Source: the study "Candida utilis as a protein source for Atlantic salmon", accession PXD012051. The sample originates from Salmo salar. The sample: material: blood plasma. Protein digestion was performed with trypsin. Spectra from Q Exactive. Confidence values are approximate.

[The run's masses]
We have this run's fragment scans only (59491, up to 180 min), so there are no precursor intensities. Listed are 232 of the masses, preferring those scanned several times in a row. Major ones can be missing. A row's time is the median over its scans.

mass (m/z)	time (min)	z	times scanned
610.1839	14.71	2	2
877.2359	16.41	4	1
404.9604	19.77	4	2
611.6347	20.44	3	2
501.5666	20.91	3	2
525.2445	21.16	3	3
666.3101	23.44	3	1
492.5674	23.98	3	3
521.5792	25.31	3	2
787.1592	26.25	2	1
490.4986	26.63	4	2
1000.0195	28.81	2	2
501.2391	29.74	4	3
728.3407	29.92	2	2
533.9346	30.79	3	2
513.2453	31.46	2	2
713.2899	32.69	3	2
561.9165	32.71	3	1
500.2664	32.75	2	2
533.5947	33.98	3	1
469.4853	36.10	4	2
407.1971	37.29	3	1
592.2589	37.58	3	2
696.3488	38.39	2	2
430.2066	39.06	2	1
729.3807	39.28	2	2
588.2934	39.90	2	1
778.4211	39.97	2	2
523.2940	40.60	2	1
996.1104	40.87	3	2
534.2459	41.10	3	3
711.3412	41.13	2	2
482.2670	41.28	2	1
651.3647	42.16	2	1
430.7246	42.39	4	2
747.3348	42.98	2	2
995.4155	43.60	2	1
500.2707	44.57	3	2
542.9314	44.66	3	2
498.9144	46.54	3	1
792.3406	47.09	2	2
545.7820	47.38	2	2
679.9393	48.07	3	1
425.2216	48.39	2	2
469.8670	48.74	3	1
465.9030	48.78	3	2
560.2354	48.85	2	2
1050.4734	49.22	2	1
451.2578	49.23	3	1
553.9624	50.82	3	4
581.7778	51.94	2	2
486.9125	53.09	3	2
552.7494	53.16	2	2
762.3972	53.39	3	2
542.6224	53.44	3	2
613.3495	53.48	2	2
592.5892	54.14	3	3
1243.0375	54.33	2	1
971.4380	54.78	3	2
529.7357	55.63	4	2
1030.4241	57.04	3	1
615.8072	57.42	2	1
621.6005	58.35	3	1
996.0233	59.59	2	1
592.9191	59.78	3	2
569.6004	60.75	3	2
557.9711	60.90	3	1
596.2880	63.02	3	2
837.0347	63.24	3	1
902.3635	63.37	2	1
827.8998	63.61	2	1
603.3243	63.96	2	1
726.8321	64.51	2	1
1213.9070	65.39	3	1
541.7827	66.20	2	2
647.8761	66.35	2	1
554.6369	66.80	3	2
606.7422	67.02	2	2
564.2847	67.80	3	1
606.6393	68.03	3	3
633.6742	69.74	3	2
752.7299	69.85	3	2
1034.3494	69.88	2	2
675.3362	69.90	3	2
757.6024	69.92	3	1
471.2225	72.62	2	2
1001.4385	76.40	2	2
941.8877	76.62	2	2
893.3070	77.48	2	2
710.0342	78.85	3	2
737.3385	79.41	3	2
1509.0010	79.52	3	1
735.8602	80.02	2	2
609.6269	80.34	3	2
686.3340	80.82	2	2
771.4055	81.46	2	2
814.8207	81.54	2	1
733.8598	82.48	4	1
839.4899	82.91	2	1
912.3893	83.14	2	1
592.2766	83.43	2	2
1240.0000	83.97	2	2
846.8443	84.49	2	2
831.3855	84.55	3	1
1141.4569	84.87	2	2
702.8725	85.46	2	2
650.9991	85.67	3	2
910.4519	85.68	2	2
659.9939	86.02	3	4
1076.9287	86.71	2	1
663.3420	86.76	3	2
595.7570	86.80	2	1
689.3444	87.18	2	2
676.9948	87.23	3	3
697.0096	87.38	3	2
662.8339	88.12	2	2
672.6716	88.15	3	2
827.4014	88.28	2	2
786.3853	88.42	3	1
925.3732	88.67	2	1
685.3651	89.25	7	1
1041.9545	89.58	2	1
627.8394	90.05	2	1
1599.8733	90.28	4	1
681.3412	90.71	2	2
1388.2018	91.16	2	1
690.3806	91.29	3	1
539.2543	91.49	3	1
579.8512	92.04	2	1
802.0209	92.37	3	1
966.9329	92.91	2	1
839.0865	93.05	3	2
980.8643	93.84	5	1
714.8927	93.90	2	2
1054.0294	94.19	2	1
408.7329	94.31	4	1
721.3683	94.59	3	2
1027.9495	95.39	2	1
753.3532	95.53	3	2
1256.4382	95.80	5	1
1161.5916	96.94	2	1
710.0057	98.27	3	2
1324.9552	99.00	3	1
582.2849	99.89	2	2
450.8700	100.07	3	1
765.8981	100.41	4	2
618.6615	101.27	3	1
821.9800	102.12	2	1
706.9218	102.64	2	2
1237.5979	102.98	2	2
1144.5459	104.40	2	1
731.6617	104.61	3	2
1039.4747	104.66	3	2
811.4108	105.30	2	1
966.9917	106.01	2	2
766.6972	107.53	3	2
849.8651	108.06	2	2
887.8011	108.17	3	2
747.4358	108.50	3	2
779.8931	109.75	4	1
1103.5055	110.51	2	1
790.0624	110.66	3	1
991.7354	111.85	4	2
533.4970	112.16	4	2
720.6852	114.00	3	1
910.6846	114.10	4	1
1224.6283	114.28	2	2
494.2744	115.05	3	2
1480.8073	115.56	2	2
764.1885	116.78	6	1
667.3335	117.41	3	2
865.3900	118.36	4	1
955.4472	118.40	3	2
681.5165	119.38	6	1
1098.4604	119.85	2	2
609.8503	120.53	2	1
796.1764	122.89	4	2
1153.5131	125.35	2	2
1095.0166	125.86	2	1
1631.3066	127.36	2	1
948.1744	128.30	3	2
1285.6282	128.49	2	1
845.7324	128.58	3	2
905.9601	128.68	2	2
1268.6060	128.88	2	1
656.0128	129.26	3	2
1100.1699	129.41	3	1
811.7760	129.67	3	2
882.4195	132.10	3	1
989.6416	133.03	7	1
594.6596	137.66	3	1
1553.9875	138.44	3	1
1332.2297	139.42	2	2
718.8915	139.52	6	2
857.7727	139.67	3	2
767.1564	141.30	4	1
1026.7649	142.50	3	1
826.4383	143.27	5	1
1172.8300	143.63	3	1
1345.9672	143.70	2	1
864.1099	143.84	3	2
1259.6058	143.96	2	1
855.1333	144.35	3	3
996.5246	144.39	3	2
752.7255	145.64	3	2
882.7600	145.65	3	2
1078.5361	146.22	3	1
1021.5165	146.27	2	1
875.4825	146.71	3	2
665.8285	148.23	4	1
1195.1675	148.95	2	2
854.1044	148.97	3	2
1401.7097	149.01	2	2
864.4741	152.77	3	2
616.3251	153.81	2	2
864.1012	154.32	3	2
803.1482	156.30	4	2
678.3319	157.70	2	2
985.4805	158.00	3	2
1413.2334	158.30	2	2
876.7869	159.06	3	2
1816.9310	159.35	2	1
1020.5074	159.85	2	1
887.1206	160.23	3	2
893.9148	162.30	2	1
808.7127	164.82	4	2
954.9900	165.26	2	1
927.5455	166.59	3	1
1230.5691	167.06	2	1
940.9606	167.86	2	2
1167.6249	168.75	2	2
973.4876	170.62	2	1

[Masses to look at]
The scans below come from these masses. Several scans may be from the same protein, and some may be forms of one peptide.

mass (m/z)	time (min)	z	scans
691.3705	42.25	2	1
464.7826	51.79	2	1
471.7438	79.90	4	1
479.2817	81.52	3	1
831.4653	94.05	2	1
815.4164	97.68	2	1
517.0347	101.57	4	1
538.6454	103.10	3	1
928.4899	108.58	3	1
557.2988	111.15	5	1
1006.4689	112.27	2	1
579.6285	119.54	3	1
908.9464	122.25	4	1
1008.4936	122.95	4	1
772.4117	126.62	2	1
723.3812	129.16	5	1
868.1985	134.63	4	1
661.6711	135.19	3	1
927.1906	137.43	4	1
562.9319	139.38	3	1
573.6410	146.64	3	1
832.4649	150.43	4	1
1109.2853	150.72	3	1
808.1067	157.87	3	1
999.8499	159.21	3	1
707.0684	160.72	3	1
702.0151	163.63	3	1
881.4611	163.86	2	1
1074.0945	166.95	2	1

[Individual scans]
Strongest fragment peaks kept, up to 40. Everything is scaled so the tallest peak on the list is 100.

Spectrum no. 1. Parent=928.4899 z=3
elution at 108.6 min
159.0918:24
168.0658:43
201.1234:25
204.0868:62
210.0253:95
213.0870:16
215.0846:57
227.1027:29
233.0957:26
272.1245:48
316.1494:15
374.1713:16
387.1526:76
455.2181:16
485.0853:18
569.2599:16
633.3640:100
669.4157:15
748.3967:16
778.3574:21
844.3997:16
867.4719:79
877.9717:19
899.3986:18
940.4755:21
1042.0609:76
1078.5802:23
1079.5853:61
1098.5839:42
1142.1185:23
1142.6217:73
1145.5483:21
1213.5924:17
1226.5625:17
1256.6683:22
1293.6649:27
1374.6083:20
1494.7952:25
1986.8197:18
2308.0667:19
Best candidate: N(deam)GVDLSIGSALFLHNTFKPHPEFLK picked at isotope +1 [90%]
Protein: Thyroxine-binding globulin (LOC106580072, A0A1S3NL72)
Fragment annotation: 201.12 = LS internal, 227.10 = PE internal, 272.12 = b3, 316.15 = DLS internal, 374.17 = PEF internal, 387.15 = b4, 569.26 = b6-H2O, 633.36 = y5, 844.40 = b9, 867.47 = y7, 877.97 = y14 2+, 1042.06 = y18 2+, 1098.58 = y19 2+, 1142.12 = y20 2+, 1142.62 = y9, 1494.80 = y12

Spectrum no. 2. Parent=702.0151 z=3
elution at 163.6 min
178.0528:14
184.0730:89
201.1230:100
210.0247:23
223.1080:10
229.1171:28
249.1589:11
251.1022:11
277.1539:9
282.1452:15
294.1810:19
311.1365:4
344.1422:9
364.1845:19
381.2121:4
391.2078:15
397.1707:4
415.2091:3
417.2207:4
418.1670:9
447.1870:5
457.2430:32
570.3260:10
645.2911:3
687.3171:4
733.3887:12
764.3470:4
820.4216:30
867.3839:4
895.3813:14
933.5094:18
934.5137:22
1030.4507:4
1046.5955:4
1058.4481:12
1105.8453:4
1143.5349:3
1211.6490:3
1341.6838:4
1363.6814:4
Best candidate: DLDPTTVMYLLSYIYFK with a sodium ion in place of a proton (+21.982 Da) (unlocalised) [90%]
Protein: Thyroxine-binding globulin (LOC106580072, A0A1S3NL72)
Fragment annotation: 201.12 = a2, 223.11 = SY-CO internal, 229.12 = b2, 251.10 = SY internal, 277.15 = y2-NH3, 294.18 = y2, 311.14 = YF internal, 364.18 = LSY internal, 457.24 = y3, 570.33 = y4, 733.39 = y5, 764.35 = b7, 820.42 = y6, 867.38 = a8, 895.38 = b8, 933.51 = y7, 1030.45 = a9, 1046.60 = y8, 1058.45 = b9

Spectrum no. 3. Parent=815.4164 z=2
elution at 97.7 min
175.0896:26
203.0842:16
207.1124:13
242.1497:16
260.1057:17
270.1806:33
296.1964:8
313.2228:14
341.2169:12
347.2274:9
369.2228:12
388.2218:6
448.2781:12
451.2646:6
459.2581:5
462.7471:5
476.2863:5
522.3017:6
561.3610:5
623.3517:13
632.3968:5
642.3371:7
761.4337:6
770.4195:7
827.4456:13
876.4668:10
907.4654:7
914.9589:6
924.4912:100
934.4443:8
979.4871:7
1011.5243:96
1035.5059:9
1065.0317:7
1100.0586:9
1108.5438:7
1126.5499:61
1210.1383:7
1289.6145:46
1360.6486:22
Best candidate: VGLAYDSPGFTALYR [99%]
Protein: Neutrophil gelatinase-associated lipocalin isoform X1 (ptgdsa, A0A1S3KR13)
Fragment annotation: 242.15 = GLA internal, 270.18 = b3, 313.22 = a4, 341.22 = b4, 451.26 = y3, 462.75 = y8 2+, 522.30 = y4, 623.35 = y5, 770.42 = y6, 827.45 = y7, 907.47 = y8-NH3, 924.49 = y8, 1011.52 = y9, 1126.55 = y10, 1289.61 = y11, 1360.65 = y12

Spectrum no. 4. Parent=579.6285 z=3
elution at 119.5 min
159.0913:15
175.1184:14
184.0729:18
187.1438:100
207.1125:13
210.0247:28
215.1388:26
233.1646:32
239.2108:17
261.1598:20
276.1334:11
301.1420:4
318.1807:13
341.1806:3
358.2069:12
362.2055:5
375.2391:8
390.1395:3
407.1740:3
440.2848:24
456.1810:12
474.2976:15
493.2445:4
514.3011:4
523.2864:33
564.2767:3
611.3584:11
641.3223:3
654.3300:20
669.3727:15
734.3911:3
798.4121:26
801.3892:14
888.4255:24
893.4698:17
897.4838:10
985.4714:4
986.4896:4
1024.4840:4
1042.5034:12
Best candidate: TIFLGYGPSFMFQTK [99%]
Protein: Ectonucleotide pyrophosphatase/phosphodiesterase family member 2 (enpp2l, A0ABM3E2E4)
Fragment annotation: 187.14 = a2, 215.14 = b2, 233.16 = IF-CO internal, 261.16 = IF internal, 276.13 = FQ internal, 318.18 = FLG internal, 358.21 = y3-H2O, 362.21 = b3, 407.17 = MFQ internal, 493.24 = y8 2+, 514.30 = b5-H2O, 523.29 = y4, 654.33 = y5, 734.39 = b7-H2O, 801.39 = y6, 888.43 = y7, 985.47 = y8, 1024.48 = y9-H2O, 1042.50 = y9

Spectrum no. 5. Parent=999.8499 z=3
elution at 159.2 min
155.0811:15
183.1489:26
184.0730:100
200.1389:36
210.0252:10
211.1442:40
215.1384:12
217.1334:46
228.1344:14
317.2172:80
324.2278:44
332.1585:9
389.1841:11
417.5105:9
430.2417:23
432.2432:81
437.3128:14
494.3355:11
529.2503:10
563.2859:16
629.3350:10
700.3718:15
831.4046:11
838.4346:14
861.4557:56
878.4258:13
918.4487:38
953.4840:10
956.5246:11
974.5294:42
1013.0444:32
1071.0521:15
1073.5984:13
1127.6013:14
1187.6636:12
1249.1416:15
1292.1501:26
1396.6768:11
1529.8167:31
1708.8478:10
Best candidate: LGPFSNELDNPLREIDNVIGQLMN(deam)GLK [90%]
Protein: Ectonucleotide pyrophosphatase/phosphodiesterase family member 2 (enpp2l, A0ABM3E2E4)
Fragment annotation: 317.22 = y3, 332.16 = PFS internal, 432.24 = y4, 563.29 = y5, 861.46 = y8, 974.53 = y9, 1013.04 = y18 2+, 1073.60 = y10, 1292.15 = y23 2+

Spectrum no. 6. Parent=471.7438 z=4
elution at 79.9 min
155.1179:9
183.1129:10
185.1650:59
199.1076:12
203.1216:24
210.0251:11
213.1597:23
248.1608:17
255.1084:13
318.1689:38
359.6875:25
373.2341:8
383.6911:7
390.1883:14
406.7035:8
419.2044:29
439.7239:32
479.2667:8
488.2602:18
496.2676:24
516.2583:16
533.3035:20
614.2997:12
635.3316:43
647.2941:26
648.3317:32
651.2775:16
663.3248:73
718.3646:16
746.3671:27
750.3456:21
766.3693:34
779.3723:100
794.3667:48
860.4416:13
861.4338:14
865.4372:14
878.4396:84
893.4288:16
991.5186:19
Best candidate: FDRPFMVIVMDRETK [99%]
Protein: Thyroxine-binding globulin (LOC106580072, A0A1S3NL72)
Fragment annotation: 185.17 = VI-CO internal, 213.16 = VI internal, 248.16 = y2, 390.19 = y6 2+, 419.20 = b3, 439.72 = y7 2+, 488.26 = a4, 496.27 = y8 2+, 516.26 = b4, 533.30 = y4, 635.33 = a5, 648.33 = y5, 663.32 = b5, 766.37 = a6, 779.37 = y6, 794.37 = b6, 865.44 = a7, 878.44 = y7, 893.43 = b7, 991.52 = y8

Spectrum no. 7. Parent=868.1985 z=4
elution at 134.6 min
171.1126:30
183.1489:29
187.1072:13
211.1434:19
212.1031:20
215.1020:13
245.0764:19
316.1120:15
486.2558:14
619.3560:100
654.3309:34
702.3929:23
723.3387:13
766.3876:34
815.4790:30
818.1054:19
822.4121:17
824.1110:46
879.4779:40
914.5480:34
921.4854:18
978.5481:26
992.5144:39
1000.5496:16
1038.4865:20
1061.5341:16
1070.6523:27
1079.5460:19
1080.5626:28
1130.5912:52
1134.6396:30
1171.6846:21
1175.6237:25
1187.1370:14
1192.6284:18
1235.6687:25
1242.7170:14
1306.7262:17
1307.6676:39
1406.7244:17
Best candidate: VAVSEVAHQASLDVDEAGATAAAATGVVLM(ox)PLSFR [90%]
Protein: Thyroxine-binding globulin (LOC106580072, A0A1S3NL72)
Fragment annotation: 171.11 = b2, 183.15 = PL-CO internal, 187.11 = VS internal, 211.14 = PL internal, 215.10 = DV internal, 245.08 = DE internal, 316.11 = DEA internal, 486.26 = b5, 619.36 = y5, 654.33 = b13 2+, 702.39 = y6-CH4SO, 766.39 = y6, 815.48 = y7-CH4SO, 879.48 = y7, 914.55 = y8-CH4SO, 921.49 = b9, 978.55 = y8, 992.51 = b10, 1038.49 = b22-NH3 2+, 1061.53 = b11-H2O, 1079.55 = b11, 1134.64 = y10, 1171.68 = y11-CH4SO, 1175.62 = b12-NH3, 1192.63 = b12, 1235.67 = y11, 1242.72 = y12-CH4SO, 1306.73 = y12, 1307.67 = b13, 1406.72 = b14

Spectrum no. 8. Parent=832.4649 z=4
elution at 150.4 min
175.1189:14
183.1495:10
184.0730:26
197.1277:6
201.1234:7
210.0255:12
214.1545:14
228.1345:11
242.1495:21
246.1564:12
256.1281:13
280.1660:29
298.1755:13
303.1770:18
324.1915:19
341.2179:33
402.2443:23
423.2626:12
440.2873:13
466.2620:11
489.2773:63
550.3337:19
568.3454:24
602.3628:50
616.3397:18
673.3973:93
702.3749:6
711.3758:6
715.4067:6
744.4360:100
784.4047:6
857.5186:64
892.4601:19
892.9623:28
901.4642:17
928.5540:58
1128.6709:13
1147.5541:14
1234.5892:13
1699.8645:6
Best candidate: QLVVQPDNQGKNVFFSPLSVSLALAALSVGAR picked at isotope +1 [95%]
Protein: Thyroxine-binding globulin (LOC106580072, A0A1S3NL72)
Fragment annotation: 175.12 = y1, 201.12 = LS internal, 214.15 = a2, 228.13 = VQ internal, 242.15 = b2, 246.16 = y2, 280.17 = SPL-H2O internal, 298.18 = SPL internal, 303.18 = y3, 324.19 = b3-NH3, 341.22 = b3, 402.24 = y4, 423.26 = b4-NH3, 440.29 = b4, 489.28 = y5, 550.33 = b5-H2O, 568.35 = b5, 602.36 = y6, 673.40 = y7, 744.44 = y8, 857.52 = y9, 892.46 = b16-H2O 2+, 892.96 = b16-H2O 2+ M+1, 901.46 = b16 2+, 928.55 = y10, 1128.67 = y12

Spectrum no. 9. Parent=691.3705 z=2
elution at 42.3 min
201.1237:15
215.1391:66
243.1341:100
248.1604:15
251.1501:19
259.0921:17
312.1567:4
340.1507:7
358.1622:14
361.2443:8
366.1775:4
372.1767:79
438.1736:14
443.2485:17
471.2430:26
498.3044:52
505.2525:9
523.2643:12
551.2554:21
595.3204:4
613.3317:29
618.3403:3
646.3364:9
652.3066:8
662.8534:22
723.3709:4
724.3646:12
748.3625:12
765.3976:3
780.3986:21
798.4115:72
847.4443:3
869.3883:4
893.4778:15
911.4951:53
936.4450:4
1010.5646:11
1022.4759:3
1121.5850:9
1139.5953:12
Best candidate: LEEVIGQN(deam)HITK [99%]
Protein: Thyroxine-binding globulin (LOC106580072, A0A1S3NL72)
Fragment annotation: 215.14 = a2, 243.13 = b2, 248.16 = y2, 251.15 = HI internal, 259.09 = EE internal, 340.15 = EEV-H2O internal, 358.16 = EEV internal, 361.24 = y3, 366.18 = N(deam)HI internal, 372.18 = b3, 438.17 = GQN(deam)H internal, 443.25 = a4, 471.24 = b4, 498.30 = y4, 595.32 = y5-H2O, 613.33 = y5, 724.36 = y6-NH3, 780.40 = y7-H2O, 798.41 = y7, 893.48 = y8-H2O, 911.50 = y8, 1010.56 = y9

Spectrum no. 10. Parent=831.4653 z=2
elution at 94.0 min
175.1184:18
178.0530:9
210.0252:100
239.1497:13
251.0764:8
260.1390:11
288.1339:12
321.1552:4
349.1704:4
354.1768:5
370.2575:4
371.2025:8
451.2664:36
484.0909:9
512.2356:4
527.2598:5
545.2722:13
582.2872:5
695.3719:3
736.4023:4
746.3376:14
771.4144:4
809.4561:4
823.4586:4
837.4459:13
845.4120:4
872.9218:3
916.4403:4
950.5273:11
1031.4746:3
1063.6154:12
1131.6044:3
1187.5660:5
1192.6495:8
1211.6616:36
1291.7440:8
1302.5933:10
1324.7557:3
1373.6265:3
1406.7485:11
Best candidate: VRDVEILTGLDLYR [99%]
Protein: a variant or close relative of Ectonucleotide pyrophosphatase/phosphodiesterase family member 2 (enpp2l, A0ABM3E2E4)
Fragment annotation: 175.12 = y1, 239.15 = b2-NH3, 321.16 = y2-NH3, 354.18 = b3-NH3, 371.20 = b3, 451.27 = y3, 582.29 = b5-NH3, 695.37 = b6-NH3, 736.40 = y6, 837.45 = y7, 950.53 = y8, 1063.62 = y9, 1192.65 = y10, 1211.66 = b11, 1324.76 = b12, 1406.75 = y12

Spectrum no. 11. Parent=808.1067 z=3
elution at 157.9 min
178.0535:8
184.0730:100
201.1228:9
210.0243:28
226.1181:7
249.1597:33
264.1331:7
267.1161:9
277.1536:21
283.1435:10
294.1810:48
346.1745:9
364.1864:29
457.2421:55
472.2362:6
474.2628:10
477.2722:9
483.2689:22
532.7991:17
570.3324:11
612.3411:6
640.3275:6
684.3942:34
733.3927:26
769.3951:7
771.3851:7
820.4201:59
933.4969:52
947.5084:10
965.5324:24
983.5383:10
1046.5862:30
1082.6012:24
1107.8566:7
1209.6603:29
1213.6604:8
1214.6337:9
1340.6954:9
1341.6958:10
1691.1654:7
Compared with scan 2, this peptide measures about 318.27 Da heavier. Shared peaks include scan 2's y2, y3, y4, y5, y6, y7 and y8. Shifted by that mass: that scan's b7 to 1082.60 (b10 here), b8 to 1213.66 (b11 here).
Best candidate: LVKDLDPTTVMYLLSYIYFK [99%]
Protein: Thyroxine-binding globulin (LOC106580072, A0A1S3NL72)
Fragment annotation: 201.12 = TV internal, 277.15 = y2-NH3, 294.18 = y2, 346.17 = LSY-H2O internal, 364.19 = LSY internal, 457.24 = y3, 472.24 = KDLD internal, 477.27 = YLLS internal, 483.27 = b9-H2O 2+, 532.80 = b10-H2O 2+, 570.33 = y4, 684.39 = b6, 733.39 = y5, 820.42 = y6, 933.50 = y7, 965.53 = b9-H2O, 983.54 = b9, 1046.59 = y8, 1082.60 = b10, 1209.66 = y9, 1213.66 = b11, 1340.70 = y10, 1341.70 = y10 M+1

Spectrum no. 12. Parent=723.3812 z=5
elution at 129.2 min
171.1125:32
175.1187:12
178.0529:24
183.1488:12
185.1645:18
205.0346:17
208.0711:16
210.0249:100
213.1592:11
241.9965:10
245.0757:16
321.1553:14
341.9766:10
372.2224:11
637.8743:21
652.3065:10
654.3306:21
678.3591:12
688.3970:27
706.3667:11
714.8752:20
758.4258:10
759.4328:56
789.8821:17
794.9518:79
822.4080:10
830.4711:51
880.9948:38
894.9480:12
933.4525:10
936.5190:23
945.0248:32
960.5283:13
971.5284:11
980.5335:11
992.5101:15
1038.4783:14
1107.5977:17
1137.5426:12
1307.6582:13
Best candidate: VAVSEVAHQASLDVDEAGATAAAATGVVLMPLSFRR picked at isotope +3 [90%]
Protein: Thyroxine-binding globulin (LOC106580072, A0A1S3NL72)
Fragment annotation: 171.11 = b2, 175.12 = y1, 185.16 = VL-CO internal, 213.16 = VL internal, 245.08 = DE internal, 637.87 = y11 2+, 654.33 = b13 2+, 688.40 = y12 2+, 758.43 = y6-NH3, 759.43 = y14 2+, 794.95 = y15 2+, 830.47 = y16 2+, 880.99 = y17 2+, 936.52 = y19-NH3 2+, 945.02 = y19 2+, 971.53 = y20-H2O 2+, 980.53 = y20 2+, 992.51 = b10, 1307.66 = b13

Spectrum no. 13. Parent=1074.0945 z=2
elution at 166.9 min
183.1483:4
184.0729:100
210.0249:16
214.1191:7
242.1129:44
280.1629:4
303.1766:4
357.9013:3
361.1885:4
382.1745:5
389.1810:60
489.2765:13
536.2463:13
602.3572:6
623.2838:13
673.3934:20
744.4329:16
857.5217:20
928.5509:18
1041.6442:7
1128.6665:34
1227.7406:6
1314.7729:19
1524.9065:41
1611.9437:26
Best candidate: (fo)-NVFFSPLSVSLALAALSVGAR [90%]
Protein: Thyroxine-binding globulin (LOC106580072, A0A1S3NL72)
Fragment annotation: 214.12 = a2, 242.11 = b2, 303.18 = y3, 361.19 = a3, 382.17 = FFS internal, 389.18 = b3, 489.28 = y5, 536.25 = b4, 602.36 = y6, 623.28 = b5, 673.39 = y7, 744.43 = y8, 857.52 = y9, 928.55 = y10, 1041.64 = y11, 1128.67 = y12, 1227.74 = y13, 1314.77 = y14, 1524.91 = y16, 1611.94 = y17

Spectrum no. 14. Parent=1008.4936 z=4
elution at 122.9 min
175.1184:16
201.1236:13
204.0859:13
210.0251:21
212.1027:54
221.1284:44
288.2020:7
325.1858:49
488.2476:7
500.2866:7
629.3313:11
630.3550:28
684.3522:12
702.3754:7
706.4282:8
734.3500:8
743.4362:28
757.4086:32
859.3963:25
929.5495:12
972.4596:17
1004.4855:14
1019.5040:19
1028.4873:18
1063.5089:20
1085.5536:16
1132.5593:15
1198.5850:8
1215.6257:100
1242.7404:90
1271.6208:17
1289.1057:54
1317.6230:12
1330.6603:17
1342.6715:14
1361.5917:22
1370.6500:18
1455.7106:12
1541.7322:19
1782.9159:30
Best candidate: TFPNLYTLATGLYPESHGIVGNSMHDPVFDANFHLR [90%]
Protein: a variant or close relative of Ectonucleotide pyrophosphatase/phosphodiesterase family member 2 (enpp2l, A0ABM3E2E4)
Fragment annotation: 175.12 = y1, 221.13 = a2, 288.20 = y2, 325.19 = PNL internal, 488.25 = PNLY internal, 702.38 = PNLYTL internal, 734.35 = y12 2+, 757.41 = y6, 859.40 = y23 3+, 1019.50 = y8, 1063.51 = y19 2+, 1198.59 = y10-NH3, 1215.63 = y10, 1330.66 = y11

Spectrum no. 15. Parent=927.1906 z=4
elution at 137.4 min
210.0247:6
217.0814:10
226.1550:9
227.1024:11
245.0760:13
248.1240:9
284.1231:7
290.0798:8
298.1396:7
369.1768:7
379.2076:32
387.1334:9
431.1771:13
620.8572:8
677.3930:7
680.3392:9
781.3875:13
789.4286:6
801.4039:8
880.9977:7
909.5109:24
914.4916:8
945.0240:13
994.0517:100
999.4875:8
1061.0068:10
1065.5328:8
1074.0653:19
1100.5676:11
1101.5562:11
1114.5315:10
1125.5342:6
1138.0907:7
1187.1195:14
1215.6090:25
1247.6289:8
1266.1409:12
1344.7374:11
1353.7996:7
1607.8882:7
Best candidate: WVDDEC(cam)EEITGPEC(cam)PAGFIRPPLIMLSVDGFR [60%]
Protein: Ectonucleotide pyrophosphatase/phosphodiesterase family member 2 (enpp2l, A0ABM3E2E4), if the peptide is right
Fragment annotation: 379.21 = y3, 680.34 = y6, 881.00 = y15 2+, 909.51 = y16 2+, 945.02 = y17 2+, 1138.09 = y20 2+, 1344.74 = y12

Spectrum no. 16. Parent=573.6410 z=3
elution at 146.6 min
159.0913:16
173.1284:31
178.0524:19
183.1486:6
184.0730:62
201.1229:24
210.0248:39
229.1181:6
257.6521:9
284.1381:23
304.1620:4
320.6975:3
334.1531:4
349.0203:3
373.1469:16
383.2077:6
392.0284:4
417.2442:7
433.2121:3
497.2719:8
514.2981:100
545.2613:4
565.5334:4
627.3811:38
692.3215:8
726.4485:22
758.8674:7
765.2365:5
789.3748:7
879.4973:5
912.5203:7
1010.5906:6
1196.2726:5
Best candidate: AGTFFWPWVIPLER [90%]
Protein: Ectonucleotide pyrophosphatase/phosphodiesterase family member 2 (enpp2l, A0ABM3E2E4)
Fragment annotation: 159.09 = imm(W), 257.65 = y4 2+, 284.14 = WP internal, 304.16 = y2, 334.15 = FW internal, 383.21 = PWV internal, 417.24 = y3, 497.27 = y4-NH3, 514.30 = y4, 627.38 = y5, 692.32 = b6-H2O, 726.45 = y6, 789.37 = b7-H2O, 912.52 = y7

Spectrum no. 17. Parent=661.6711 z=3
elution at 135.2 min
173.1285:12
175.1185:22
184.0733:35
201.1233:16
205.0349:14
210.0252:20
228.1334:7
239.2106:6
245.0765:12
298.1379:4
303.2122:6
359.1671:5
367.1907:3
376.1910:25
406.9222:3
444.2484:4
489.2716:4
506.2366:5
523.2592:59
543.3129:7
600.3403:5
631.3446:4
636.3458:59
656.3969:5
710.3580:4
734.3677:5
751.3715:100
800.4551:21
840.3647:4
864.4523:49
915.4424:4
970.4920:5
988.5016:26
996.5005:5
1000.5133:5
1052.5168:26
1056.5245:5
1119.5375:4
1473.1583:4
Best candidate: SLKDVLSGMGMLDIFSNR [99%]
Protein: Thyroxine-binding globulin (LOC106580072, A0A1S3NL72)
Fragment annotation: 173.13 = a2, 175.12 = y1, 201.12 = b2, 359.17 = y3-NH3, 367.19 = y6-H2O 2+, 376.19 = y3, 444.25 = b4, 489.27 = LDIF internal, 506.24 = y4-NH3, 523.26 = y4, 543.31 = b5, 636.35 = y5, 656.40 = b6, 751.37 = y6, 800.46 = b8, 864.45 = y7, 970.49 = b10-H2O, 988.50 = b10, 1052.52 = y9, 1119.54 = b11

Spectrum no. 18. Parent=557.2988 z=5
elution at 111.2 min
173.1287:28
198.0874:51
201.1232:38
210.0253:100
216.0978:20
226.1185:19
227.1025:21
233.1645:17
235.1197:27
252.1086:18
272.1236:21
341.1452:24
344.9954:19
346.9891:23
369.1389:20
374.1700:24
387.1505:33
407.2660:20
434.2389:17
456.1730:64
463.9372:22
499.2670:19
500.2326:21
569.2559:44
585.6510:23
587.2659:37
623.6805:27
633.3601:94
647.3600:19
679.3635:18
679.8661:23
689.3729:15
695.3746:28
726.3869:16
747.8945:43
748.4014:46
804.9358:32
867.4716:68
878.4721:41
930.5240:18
Best candidate: N(deam)GVDLSIGSALFLHNTFKPHPEFLK [75%]; or NGVDLSIGSALFLHN(deam)TFKPHPEFLK [10%]
Too few site-determining ions to place the modification firmly.
Protein: Thyroxine-binding globulin (LOC106580072, A0A1S3NL72)
Fragment annotation (first sequence): 198.09 = GSA-H2O internal, 216.10 = GSA internal, 272.12 = b3, 369.14 = b4-H2O, 374.17 = PEF internal, 387.15 = b4, 407.27 = y3, 434.24 = y7 2+, 500.23 = b5, 569.26 = b6-H2O, 585.65 = y14 3+, 587.27 = b6, 633.36 = y5, 679.36 = y11 2+, 679.87 = y11 2+ M+1, 747.89 = y12 2+, 748.40 = y12 2+ M+1, 867.47 = y7

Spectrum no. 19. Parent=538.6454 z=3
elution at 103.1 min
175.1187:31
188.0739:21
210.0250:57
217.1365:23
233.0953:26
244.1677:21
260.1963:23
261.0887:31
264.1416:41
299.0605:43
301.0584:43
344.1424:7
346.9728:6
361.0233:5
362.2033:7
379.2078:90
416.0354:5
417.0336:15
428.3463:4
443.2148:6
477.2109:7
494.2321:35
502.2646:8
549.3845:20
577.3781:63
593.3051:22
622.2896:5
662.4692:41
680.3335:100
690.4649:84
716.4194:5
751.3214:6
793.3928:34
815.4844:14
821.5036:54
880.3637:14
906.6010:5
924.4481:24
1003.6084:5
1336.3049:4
Best candidate: IRPPLIMLSVDGFR [99%]
Protein: Ectonucleotide pyrophosphatase/phosphodiesterase family member 2 (enpp2l, A0ABM3E2E4)
Fragment annotation: 175.12 = y1, 379.21 = y3, 477.21 = y4-NH3, 494.23 = y4, 549.38 = a5, 577.38 = b5, 593.31 = y5, 662.47 = a6, 680.33 = y6, 690.46 = b6, 821.50 = b7, 924.45 = y8, 1003.61 = b9-H2O

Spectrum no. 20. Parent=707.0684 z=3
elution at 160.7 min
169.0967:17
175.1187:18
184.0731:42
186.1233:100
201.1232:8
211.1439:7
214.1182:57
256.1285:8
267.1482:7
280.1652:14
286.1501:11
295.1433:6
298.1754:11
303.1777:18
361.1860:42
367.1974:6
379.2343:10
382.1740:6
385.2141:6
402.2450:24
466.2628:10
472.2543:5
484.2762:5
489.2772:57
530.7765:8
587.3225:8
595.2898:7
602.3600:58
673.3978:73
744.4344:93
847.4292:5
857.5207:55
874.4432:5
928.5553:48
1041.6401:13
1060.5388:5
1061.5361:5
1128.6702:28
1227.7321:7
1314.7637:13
Relative to scan 13, the neutral mass is about 27.99 Da lighter. The peaks in common include scan 13's y7, y8, y9, y10, y11, y12, y13 and y14. Moved by the same mass: that scan's b2 to 214.12, b3 to 361.19, b5 to 595.29.
Best candidate: NVFFSPLSVSLALAALSVGAR [99%]
Protein: Thyroxine-binding globulin (LOC106580072, A0A1S3NL72)
Fragment annotation: 175.12 = y1, 186.12 = a2, 201.12 = LS internal, 211.14 = PL internal, 214.12 = b2, 267.15 = FF-CO internal, 280.17 = SPL-H2O internal, 286.15 = y3-NH3, 295.14 = FF internal, 298.18 = SPL internal, 303.18 = y3, 361.19 = b3, 382.17 = FFS internal, 385.21 = y4-NH3, 402.25 = y4, 472.25 = y5-NH3, 484.28 = PLSVS internal, 489.28 = y5, 595.29 = b5, 602.36 = y6, 673.40 = y7, 744.43 = y8, 857.52 = y9, 874.44 = b8-H2O, 928.56 = y10, 1041.64 = y11, 1060.54 = b10-H2O, 1061.54 = b10-NH3, 1128.67 = y12, 1227.73 = y13, 1314.76 = y14

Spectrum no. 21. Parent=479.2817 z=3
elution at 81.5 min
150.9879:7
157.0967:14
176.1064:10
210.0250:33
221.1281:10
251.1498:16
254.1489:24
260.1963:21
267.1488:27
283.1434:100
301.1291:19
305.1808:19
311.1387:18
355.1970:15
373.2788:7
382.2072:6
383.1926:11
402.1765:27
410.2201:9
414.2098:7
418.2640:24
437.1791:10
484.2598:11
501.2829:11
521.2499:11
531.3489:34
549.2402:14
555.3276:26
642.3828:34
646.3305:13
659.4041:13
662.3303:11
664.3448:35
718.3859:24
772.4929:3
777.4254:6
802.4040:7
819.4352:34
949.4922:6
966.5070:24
Best candidate: KVWSYLQGTLLK [99%]
Protein: Ectonucleotide pyrophosphatase/phosphodiesterase family member 2 (enpp2l, A0ABM3E2E4)
Fragment annotation: 260.20 = y2, 373.28 = y3, 437.18 = WSY internal, 484.26 = b4-NH3, 501.28 = b4, 531.35 = y5, 642.38 = y6-NH3, 646.33 = b5-H2O, 659.40 = y6, 664.34 = b5, 772.49 = y7, 777.43 = b6

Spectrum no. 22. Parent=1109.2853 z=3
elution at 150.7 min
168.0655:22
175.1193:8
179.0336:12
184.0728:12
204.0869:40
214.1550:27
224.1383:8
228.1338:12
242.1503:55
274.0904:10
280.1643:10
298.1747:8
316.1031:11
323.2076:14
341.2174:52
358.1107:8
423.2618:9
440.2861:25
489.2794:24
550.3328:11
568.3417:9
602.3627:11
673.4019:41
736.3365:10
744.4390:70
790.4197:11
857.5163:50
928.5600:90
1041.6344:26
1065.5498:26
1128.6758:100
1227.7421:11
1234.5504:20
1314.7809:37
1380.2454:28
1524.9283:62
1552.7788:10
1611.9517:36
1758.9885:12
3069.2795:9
Compared with scan 20, this peptide measures about 1206.65 Da heavier. Recurring here: scan 20's y7, y8, y9, y10, y11, y12, y13 and y14.
Best candidate: QLVVQPDNQGKNVFFSPLSVSLALAALSVGAR [99%]
Protein: Thyroxine-binding globulin (LOC106580072, A0A1S3NL72)
Fragment annotation: 175.12 = y1, 214.16 = a2, 224.14 = b2-H2O, 228.13 = VQ internal, 242.15 = b2, 280.16 = SPL-H2O internal, 298.17 = SPL internal, 323.21 = b3-H2O, 341.22 = b3, 423.26 = b4-NH3, 440.29 = b4, 489.28 = y5, 550.33 = b5-H2O, 568.34 = b5, 602.36 = y6, 673.40 = y7, 744.44 = y8, 857.52 = y9, 928.56 = y10, 1041.63 = y11, 1128.68 = y12, 1227.74 = y13, 1314.78 = y14, 1524.93 = y16, 1611.95 = y17, 1758.99 = y18

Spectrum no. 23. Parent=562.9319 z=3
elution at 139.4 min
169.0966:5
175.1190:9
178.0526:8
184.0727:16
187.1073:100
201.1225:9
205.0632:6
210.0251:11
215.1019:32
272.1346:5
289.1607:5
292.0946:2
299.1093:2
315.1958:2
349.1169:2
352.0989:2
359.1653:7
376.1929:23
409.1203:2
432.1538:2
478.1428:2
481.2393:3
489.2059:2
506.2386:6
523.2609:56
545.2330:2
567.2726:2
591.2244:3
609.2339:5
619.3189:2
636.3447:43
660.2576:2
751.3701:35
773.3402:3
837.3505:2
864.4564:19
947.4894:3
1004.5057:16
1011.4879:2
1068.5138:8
Relative to scan 17, this peptide measures about 296.22 Da lighter. Shared peaks include that scan's y1, y3, y4, y5, y6 and y7.
Best candidate: DVLSGM(ox)GM(ox)LDIFSNR [99%]
Protein: Thyroxine-binding globulin (LOC106580072, A0A1S3NL72)
Fragment annotation: 175.12 = y1, 187.11 = a2, 201.12 = LS internal, 205.06 = GM(ox) internal, 215.10 = b2, 272.13 = y2-NH3, 289.16 = y2, 292.09 = SGM(ox) internal, 349.12 = SGM(ox)G internal, 352.10 = M(ox)GM(ox) internal, 359.17 = y3-NH3, 376.19 = y3, 409.12 = GM(ox)GM(ox) internal, 506.24 = y4-NH3, 523.26 = y4, 619.32 = y5-NH3, 636.34 = y5, 751.37 = y6, 864.46 = y7, 947.49 = y8-CH4SO, 1011.49 = y8, 1068.51 = y9

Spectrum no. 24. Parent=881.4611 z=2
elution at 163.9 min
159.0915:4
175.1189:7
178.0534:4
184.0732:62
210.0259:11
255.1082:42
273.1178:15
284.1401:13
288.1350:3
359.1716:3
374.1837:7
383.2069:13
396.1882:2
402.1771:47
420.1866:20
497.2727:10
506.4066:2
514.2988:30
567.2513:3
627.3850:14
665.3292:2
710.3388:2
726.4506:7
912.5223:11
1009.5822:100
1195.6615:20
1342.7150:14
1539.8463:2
Against scan 16, this peptide measures about 43.01 Da heavier. The peaks in common include scan 16's y4, y5, y6 and y7.
Best candidate: (carb)-AGTFFWPWVIPLER [85%]
Protein: Ectonucleotide pyrophosphatase/phosphodiesterase family member 2 (enpp2l, A0ABM3E2E4)
Fragment annotation: 159.09 = imm(W), 175.12 = y1, 255.11 = b3-H2O, 273.12 = b3, 284.14 = WP internal, 383.21 = PWV internal, 396.19 = TFF internal, 402.18 = b4-H2O, 420.19 = b4, 497.27 = y4-NH3, 514.30 = y4, 567.25 = b5, 627.39 = y5, 726.45 = y6, 912.52 = y7, 1009.58 = y8, 1195.66 = y9, 1342.72 = y10

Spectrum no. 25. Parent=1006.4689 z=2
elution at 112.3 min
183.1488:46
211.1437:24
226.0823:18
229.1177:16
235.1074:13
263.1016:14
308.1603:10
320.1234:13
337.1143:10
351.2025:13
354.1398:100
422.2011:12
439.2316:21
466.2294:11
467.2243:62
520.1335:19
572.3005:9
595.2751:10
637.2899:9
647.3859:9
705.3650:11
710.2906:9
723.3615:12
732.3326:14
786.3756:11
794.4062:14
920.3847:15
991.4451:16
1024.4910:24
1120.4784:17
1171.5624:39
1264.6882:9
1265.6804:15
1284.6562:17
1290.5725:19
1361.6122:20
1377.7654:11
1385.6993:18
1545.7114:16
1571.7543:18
Best candidate: unassigned
Seems to contain ions of: EVPLPIAGIEAGMC(cam)GPDGVK (2+), giving 229.12 = b2, 572.30 = y6, 732.33 = y7, 1120.48 = y11, 1361.61 = y14, 1571.75 = y16

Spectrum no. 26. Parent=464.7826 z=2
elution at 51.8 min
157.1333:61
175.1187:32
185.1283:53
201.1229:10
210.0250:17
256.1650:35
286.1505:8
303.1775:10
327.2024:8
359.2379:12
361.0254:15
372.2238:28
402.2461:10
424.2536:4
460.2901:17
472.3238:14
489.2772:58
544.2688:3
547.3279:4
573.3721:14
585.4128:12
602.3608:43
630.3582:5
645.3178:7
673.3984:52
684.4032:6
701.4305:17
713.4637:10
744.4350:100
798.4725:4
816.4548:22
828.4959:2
Relative to scan 20, this peptide measures about 1190.63 Da lighter. Recurring here: scan 20's y1, y3, y4, y5, y6, y7 and y8.
Best candidate: ALAALSVGAR [99%]
Protein: Thyroxine-binding globulin (LOC106580072, A0A1S3NL72)
Fragment annotation: 157.13 = a2, 175.12 = y1, 185.13 = b2, 201.12 = LS internal, 256.17 = b3, 286.15 = y3-NH3, 303.18 = y3, 327.20 = b4, 402.25 = y4, 489.28 = y5, 602.36 = y6, 673.40 = y7, 744.44 = y8

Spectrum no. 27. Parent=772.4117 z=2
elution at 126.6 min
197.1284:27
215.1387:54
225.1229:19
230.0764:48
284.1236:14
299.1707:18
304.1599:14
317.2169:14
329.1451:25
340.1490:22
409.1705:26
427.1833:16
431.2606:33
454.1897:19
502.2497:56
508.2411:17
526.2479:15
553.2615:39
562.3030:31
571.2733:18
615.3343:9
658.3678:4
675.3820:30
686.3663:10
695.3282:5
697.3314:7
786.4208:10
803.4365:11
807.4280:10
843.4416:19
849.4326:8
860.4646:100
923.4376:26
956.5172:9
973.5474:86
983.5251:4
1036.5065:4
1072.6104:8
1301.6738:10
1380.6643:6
Best candidate: EIDNVIGQLMNGLK [99%]
Protein: Ectonucleotide pyrophosphatase/phosphodiesterase family member 2 (enpp2l, A0ABM3E2E4)
Fragment annotation: 215.14 = a2, 225.12 = b2-H2O, 230.08 = DN internal, 299.17 = IGQ internal, 317.22 = y3, 329.15 = DNV internal, 340.15 = b3-H2O, 431.26 = y4, 454.19 = b4-H2O, 553.26 = b5-H2O, 562.30 = y5, 571.27 = b5, 658.37 = y6-NH3, 675.38 = y6, 786.42 = y7-NH3, 803.44 = y7, 843.44 = y8-NH3, 860.46 = y8, 956.52 = y9-NH3, 973.55 = y9, 1072.61 = y10, 1301.67 = y12, 1380.66 = b13-NH3

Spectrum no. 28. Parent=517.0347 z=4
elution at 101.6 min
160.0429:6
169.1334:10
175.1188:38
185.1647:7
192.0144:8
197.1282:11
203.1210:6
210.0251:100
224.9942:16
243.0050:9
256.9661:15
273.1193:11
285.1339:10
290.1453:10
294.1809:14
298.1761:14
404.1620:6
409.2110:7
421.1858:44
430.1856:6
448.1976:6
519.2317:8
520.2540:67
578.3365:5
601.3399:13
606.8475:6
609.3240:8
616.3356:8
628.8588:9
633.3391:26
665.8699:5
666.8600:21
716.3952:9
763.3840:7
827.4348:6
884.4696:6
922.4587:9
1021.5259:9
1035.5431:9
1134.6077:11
Best candidate: TPVLKFDRPFMVIVMDR picked at isotope +1 [99%]
Protein: Thyroxine-binding globulin (LOC106580072, A0A1S3NL72)
Fragment annotation: 169.13 = PV-CO internal, 175.12 = y1, 197.13 = PV internal, 273.12 = y2-NH3, 290.15 = y2, 298.18 = b3, 404.16 = y3-NH3, 421.19 = y3, 520.25 = y4, 601.34 = b10 2+, 633.34 = y5, 666.86 = b11 2+, 716.40 = b12 2+, 763.38 = y12 2+, 827.43 = y13 2+

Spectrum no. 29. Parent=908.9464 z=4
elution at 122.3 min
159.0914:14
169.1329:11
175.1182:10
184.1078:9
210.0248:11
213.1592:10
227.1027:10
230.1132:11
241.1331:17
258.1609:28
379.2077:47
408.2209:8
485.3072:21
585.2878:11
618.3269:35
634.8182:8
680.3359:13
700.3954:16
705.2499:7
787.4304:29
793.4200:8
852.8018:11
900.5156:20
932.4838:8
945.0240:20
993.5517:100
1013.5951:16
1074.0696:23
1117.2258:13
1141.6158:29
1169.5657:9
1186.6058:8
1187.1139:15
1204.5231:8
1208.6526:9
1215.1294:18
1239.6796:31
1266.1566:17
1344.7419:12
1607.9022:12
Relative to scan 19, the neutral mass is about 2018.84 Da heavier. The peaks in common include scan 19's y1, y3 and y6.
Best candidate: WVDGEC(cam)KDITGPEC(cam)PAGFIRPPLIMLSVDGFR [90%]
Protein: a variant or close relative of Ectonucleotide pyrophosphatase/phosphodiesterase family member 2 (enpp2l, A0ABM3E2E4)
Fragment annotation: 159.09 = imm(W), 175.12 = y1, 227.10 = PE internal, 258.16 = a2, 379.21 = y3, 680.34 = y6, 793.42 = y7, 945.02 = y17 2+, 993.55 = y18 2+, 1186.61 = y21 2+, 1187.11 = y21 2+ M+1, 1204.52 = b10, 1215.13 = y22 2+, 1344.74 = y12

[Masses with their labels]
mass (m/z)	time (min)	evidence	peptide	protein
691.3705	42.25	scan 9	LEEVIGQN(deam)HITK	Thyroxine-binding globulin (A0A1S3NL72)
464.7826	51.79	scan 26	ALAALSVGAR	Thyroxine-binding globulin (A0A1S3NL72)
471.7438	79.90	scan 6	FDRPFMVIVMDRETK	Thyroxine-binding globulin (A0A1S3NL72)
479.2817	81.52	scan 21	KVWSYLQGTLLK	enpp2l
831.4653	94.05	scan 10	VRDVEILTGLDLYR	a variant or close relative of enpp2l
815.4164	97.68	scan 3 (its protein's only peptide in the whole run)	VGLAYDSPGFTALYR	ptgdsa (rests on one peptide)
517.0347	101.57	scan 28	TPVLKFDRPFMVIVMDR picked at isotope +1	Thyroxine-binding globulin (A0A1S3NL72)
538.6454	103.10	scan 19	IRPPLIMLSVDGFR	enpp2l
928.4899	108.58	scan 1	N(deam)GVDLSIGSALFLHNTFKPHPEFLK picked at isotope +1	Thyroxine-binding globulin (A0A1S3NL72)
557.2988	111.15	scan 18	N(deam)GVDLSIGSALFLHNTFKPHPEFLK (site uncertain)	Thyroxine-binding globulin (A0A1S3NL72)
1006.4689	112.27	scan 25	unassigned	-
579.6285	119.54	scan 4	TIFLGYGPSFMFQTK	enpp2l
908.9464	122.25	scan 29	WVDGEC(cam)KDITGPEC(cam)PAGFIRPPLIMLSVDGFR	a variant or close relative of enpp2l
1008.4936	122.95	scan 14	TFPNLYTLATGLYPESHGIVGNSMHDPVFDANFHLR	a variant or close relative of enpp2l
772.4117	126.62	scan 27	EIDNVIGQLMNGLK	enpp2l
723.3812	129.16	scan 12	VAVSEVAHQASLDVDEAGATAAAATGVVLMPLSFRR picked at isotope +3	Thyroxine-binding globulin (A0A1S3NL72)
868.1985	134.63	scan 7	VAVSEVAHQASLDVDEAGATAAAATGVVLM(ox)PLSFR	Thyroxine-binding globulin (A0A1S3NL72)
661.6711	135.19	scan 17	SLKDVLSGMGMLDIFSNR	Thyroxine-binding globulin (A0A1S3NL72)
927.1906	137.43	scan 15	WVDDEC(cam)EEITGPEC(cam)PAGFIRPPLIMLSVDGFR (uncertain)	enpp2l, if the peptide is right
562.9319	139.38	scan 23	DVLSGM(ox)GM(ox)LDIFSNR	Thyroxine-binding globulin (A0A1S3NL72)
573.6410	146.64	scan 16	AGTFFWPWVIPLER	enpp2l
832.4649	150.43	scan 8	QLVVQPDNQGKNVFFSPLSVSLALAALSVGAR picked at isotope +1	Thyroxine-binding globulin (A0A1S3NL72)
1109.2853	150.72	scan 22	QLVVQPDNQGKNVFFSPLSVSLALAALSVGAR	Thyroxine-binding globulin (A0A1S3NL72)
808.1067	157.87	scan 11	LVKDLDPTTVMYLLSYIYFK	Thyroxine-binding globulin (A0A1S3NL72)
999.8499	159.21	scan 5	LGPFSNELDNPLREIDNVIGQLMN(deam)GLK	enpp2l
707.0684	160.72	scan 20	NVFFSPLSVSLALAALSVGAR	Thyroxine-binding globulin (A0A1S3NL72)
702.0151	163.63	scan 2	DLDPTTVMYLLSYIYFK with a sodium ion in place of a proton (+21.982 Da) (unlocalised)	Thyroxine-binding globulin (A0A1S3NL72)
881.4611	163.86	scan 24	(carb)-AGTFFWPWVIPLER	enpp2l
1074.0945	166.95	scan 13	(fo)-NVFFSPLSVSLALAALSVGAR	Thyroxine-binding globulin (A0A1S3NL72)

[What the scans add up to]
- Scans 1, 2, 6, 7, 8, 9, 11, 12, 13, 17, 18, 20, 22, 23, 26 and 28: 13 peptides of Thyroxine-binding globulin (LOC106580072, A0A1S3NL72). These scans cover residues 82-113, 151-175, 215-234, 305-316, 340-357 and 369-424 of its 438 residues.
- Scans 4, 5, 10, 14, 16, 19, 21, 24, 27 and 29: 9 peptides of Ectonucleotide pyrophosphatase/phosphodiesterase family member 2 (enpp2l, A0ABM3E2E4) or of its close relatives. Scan 15 may belong here too.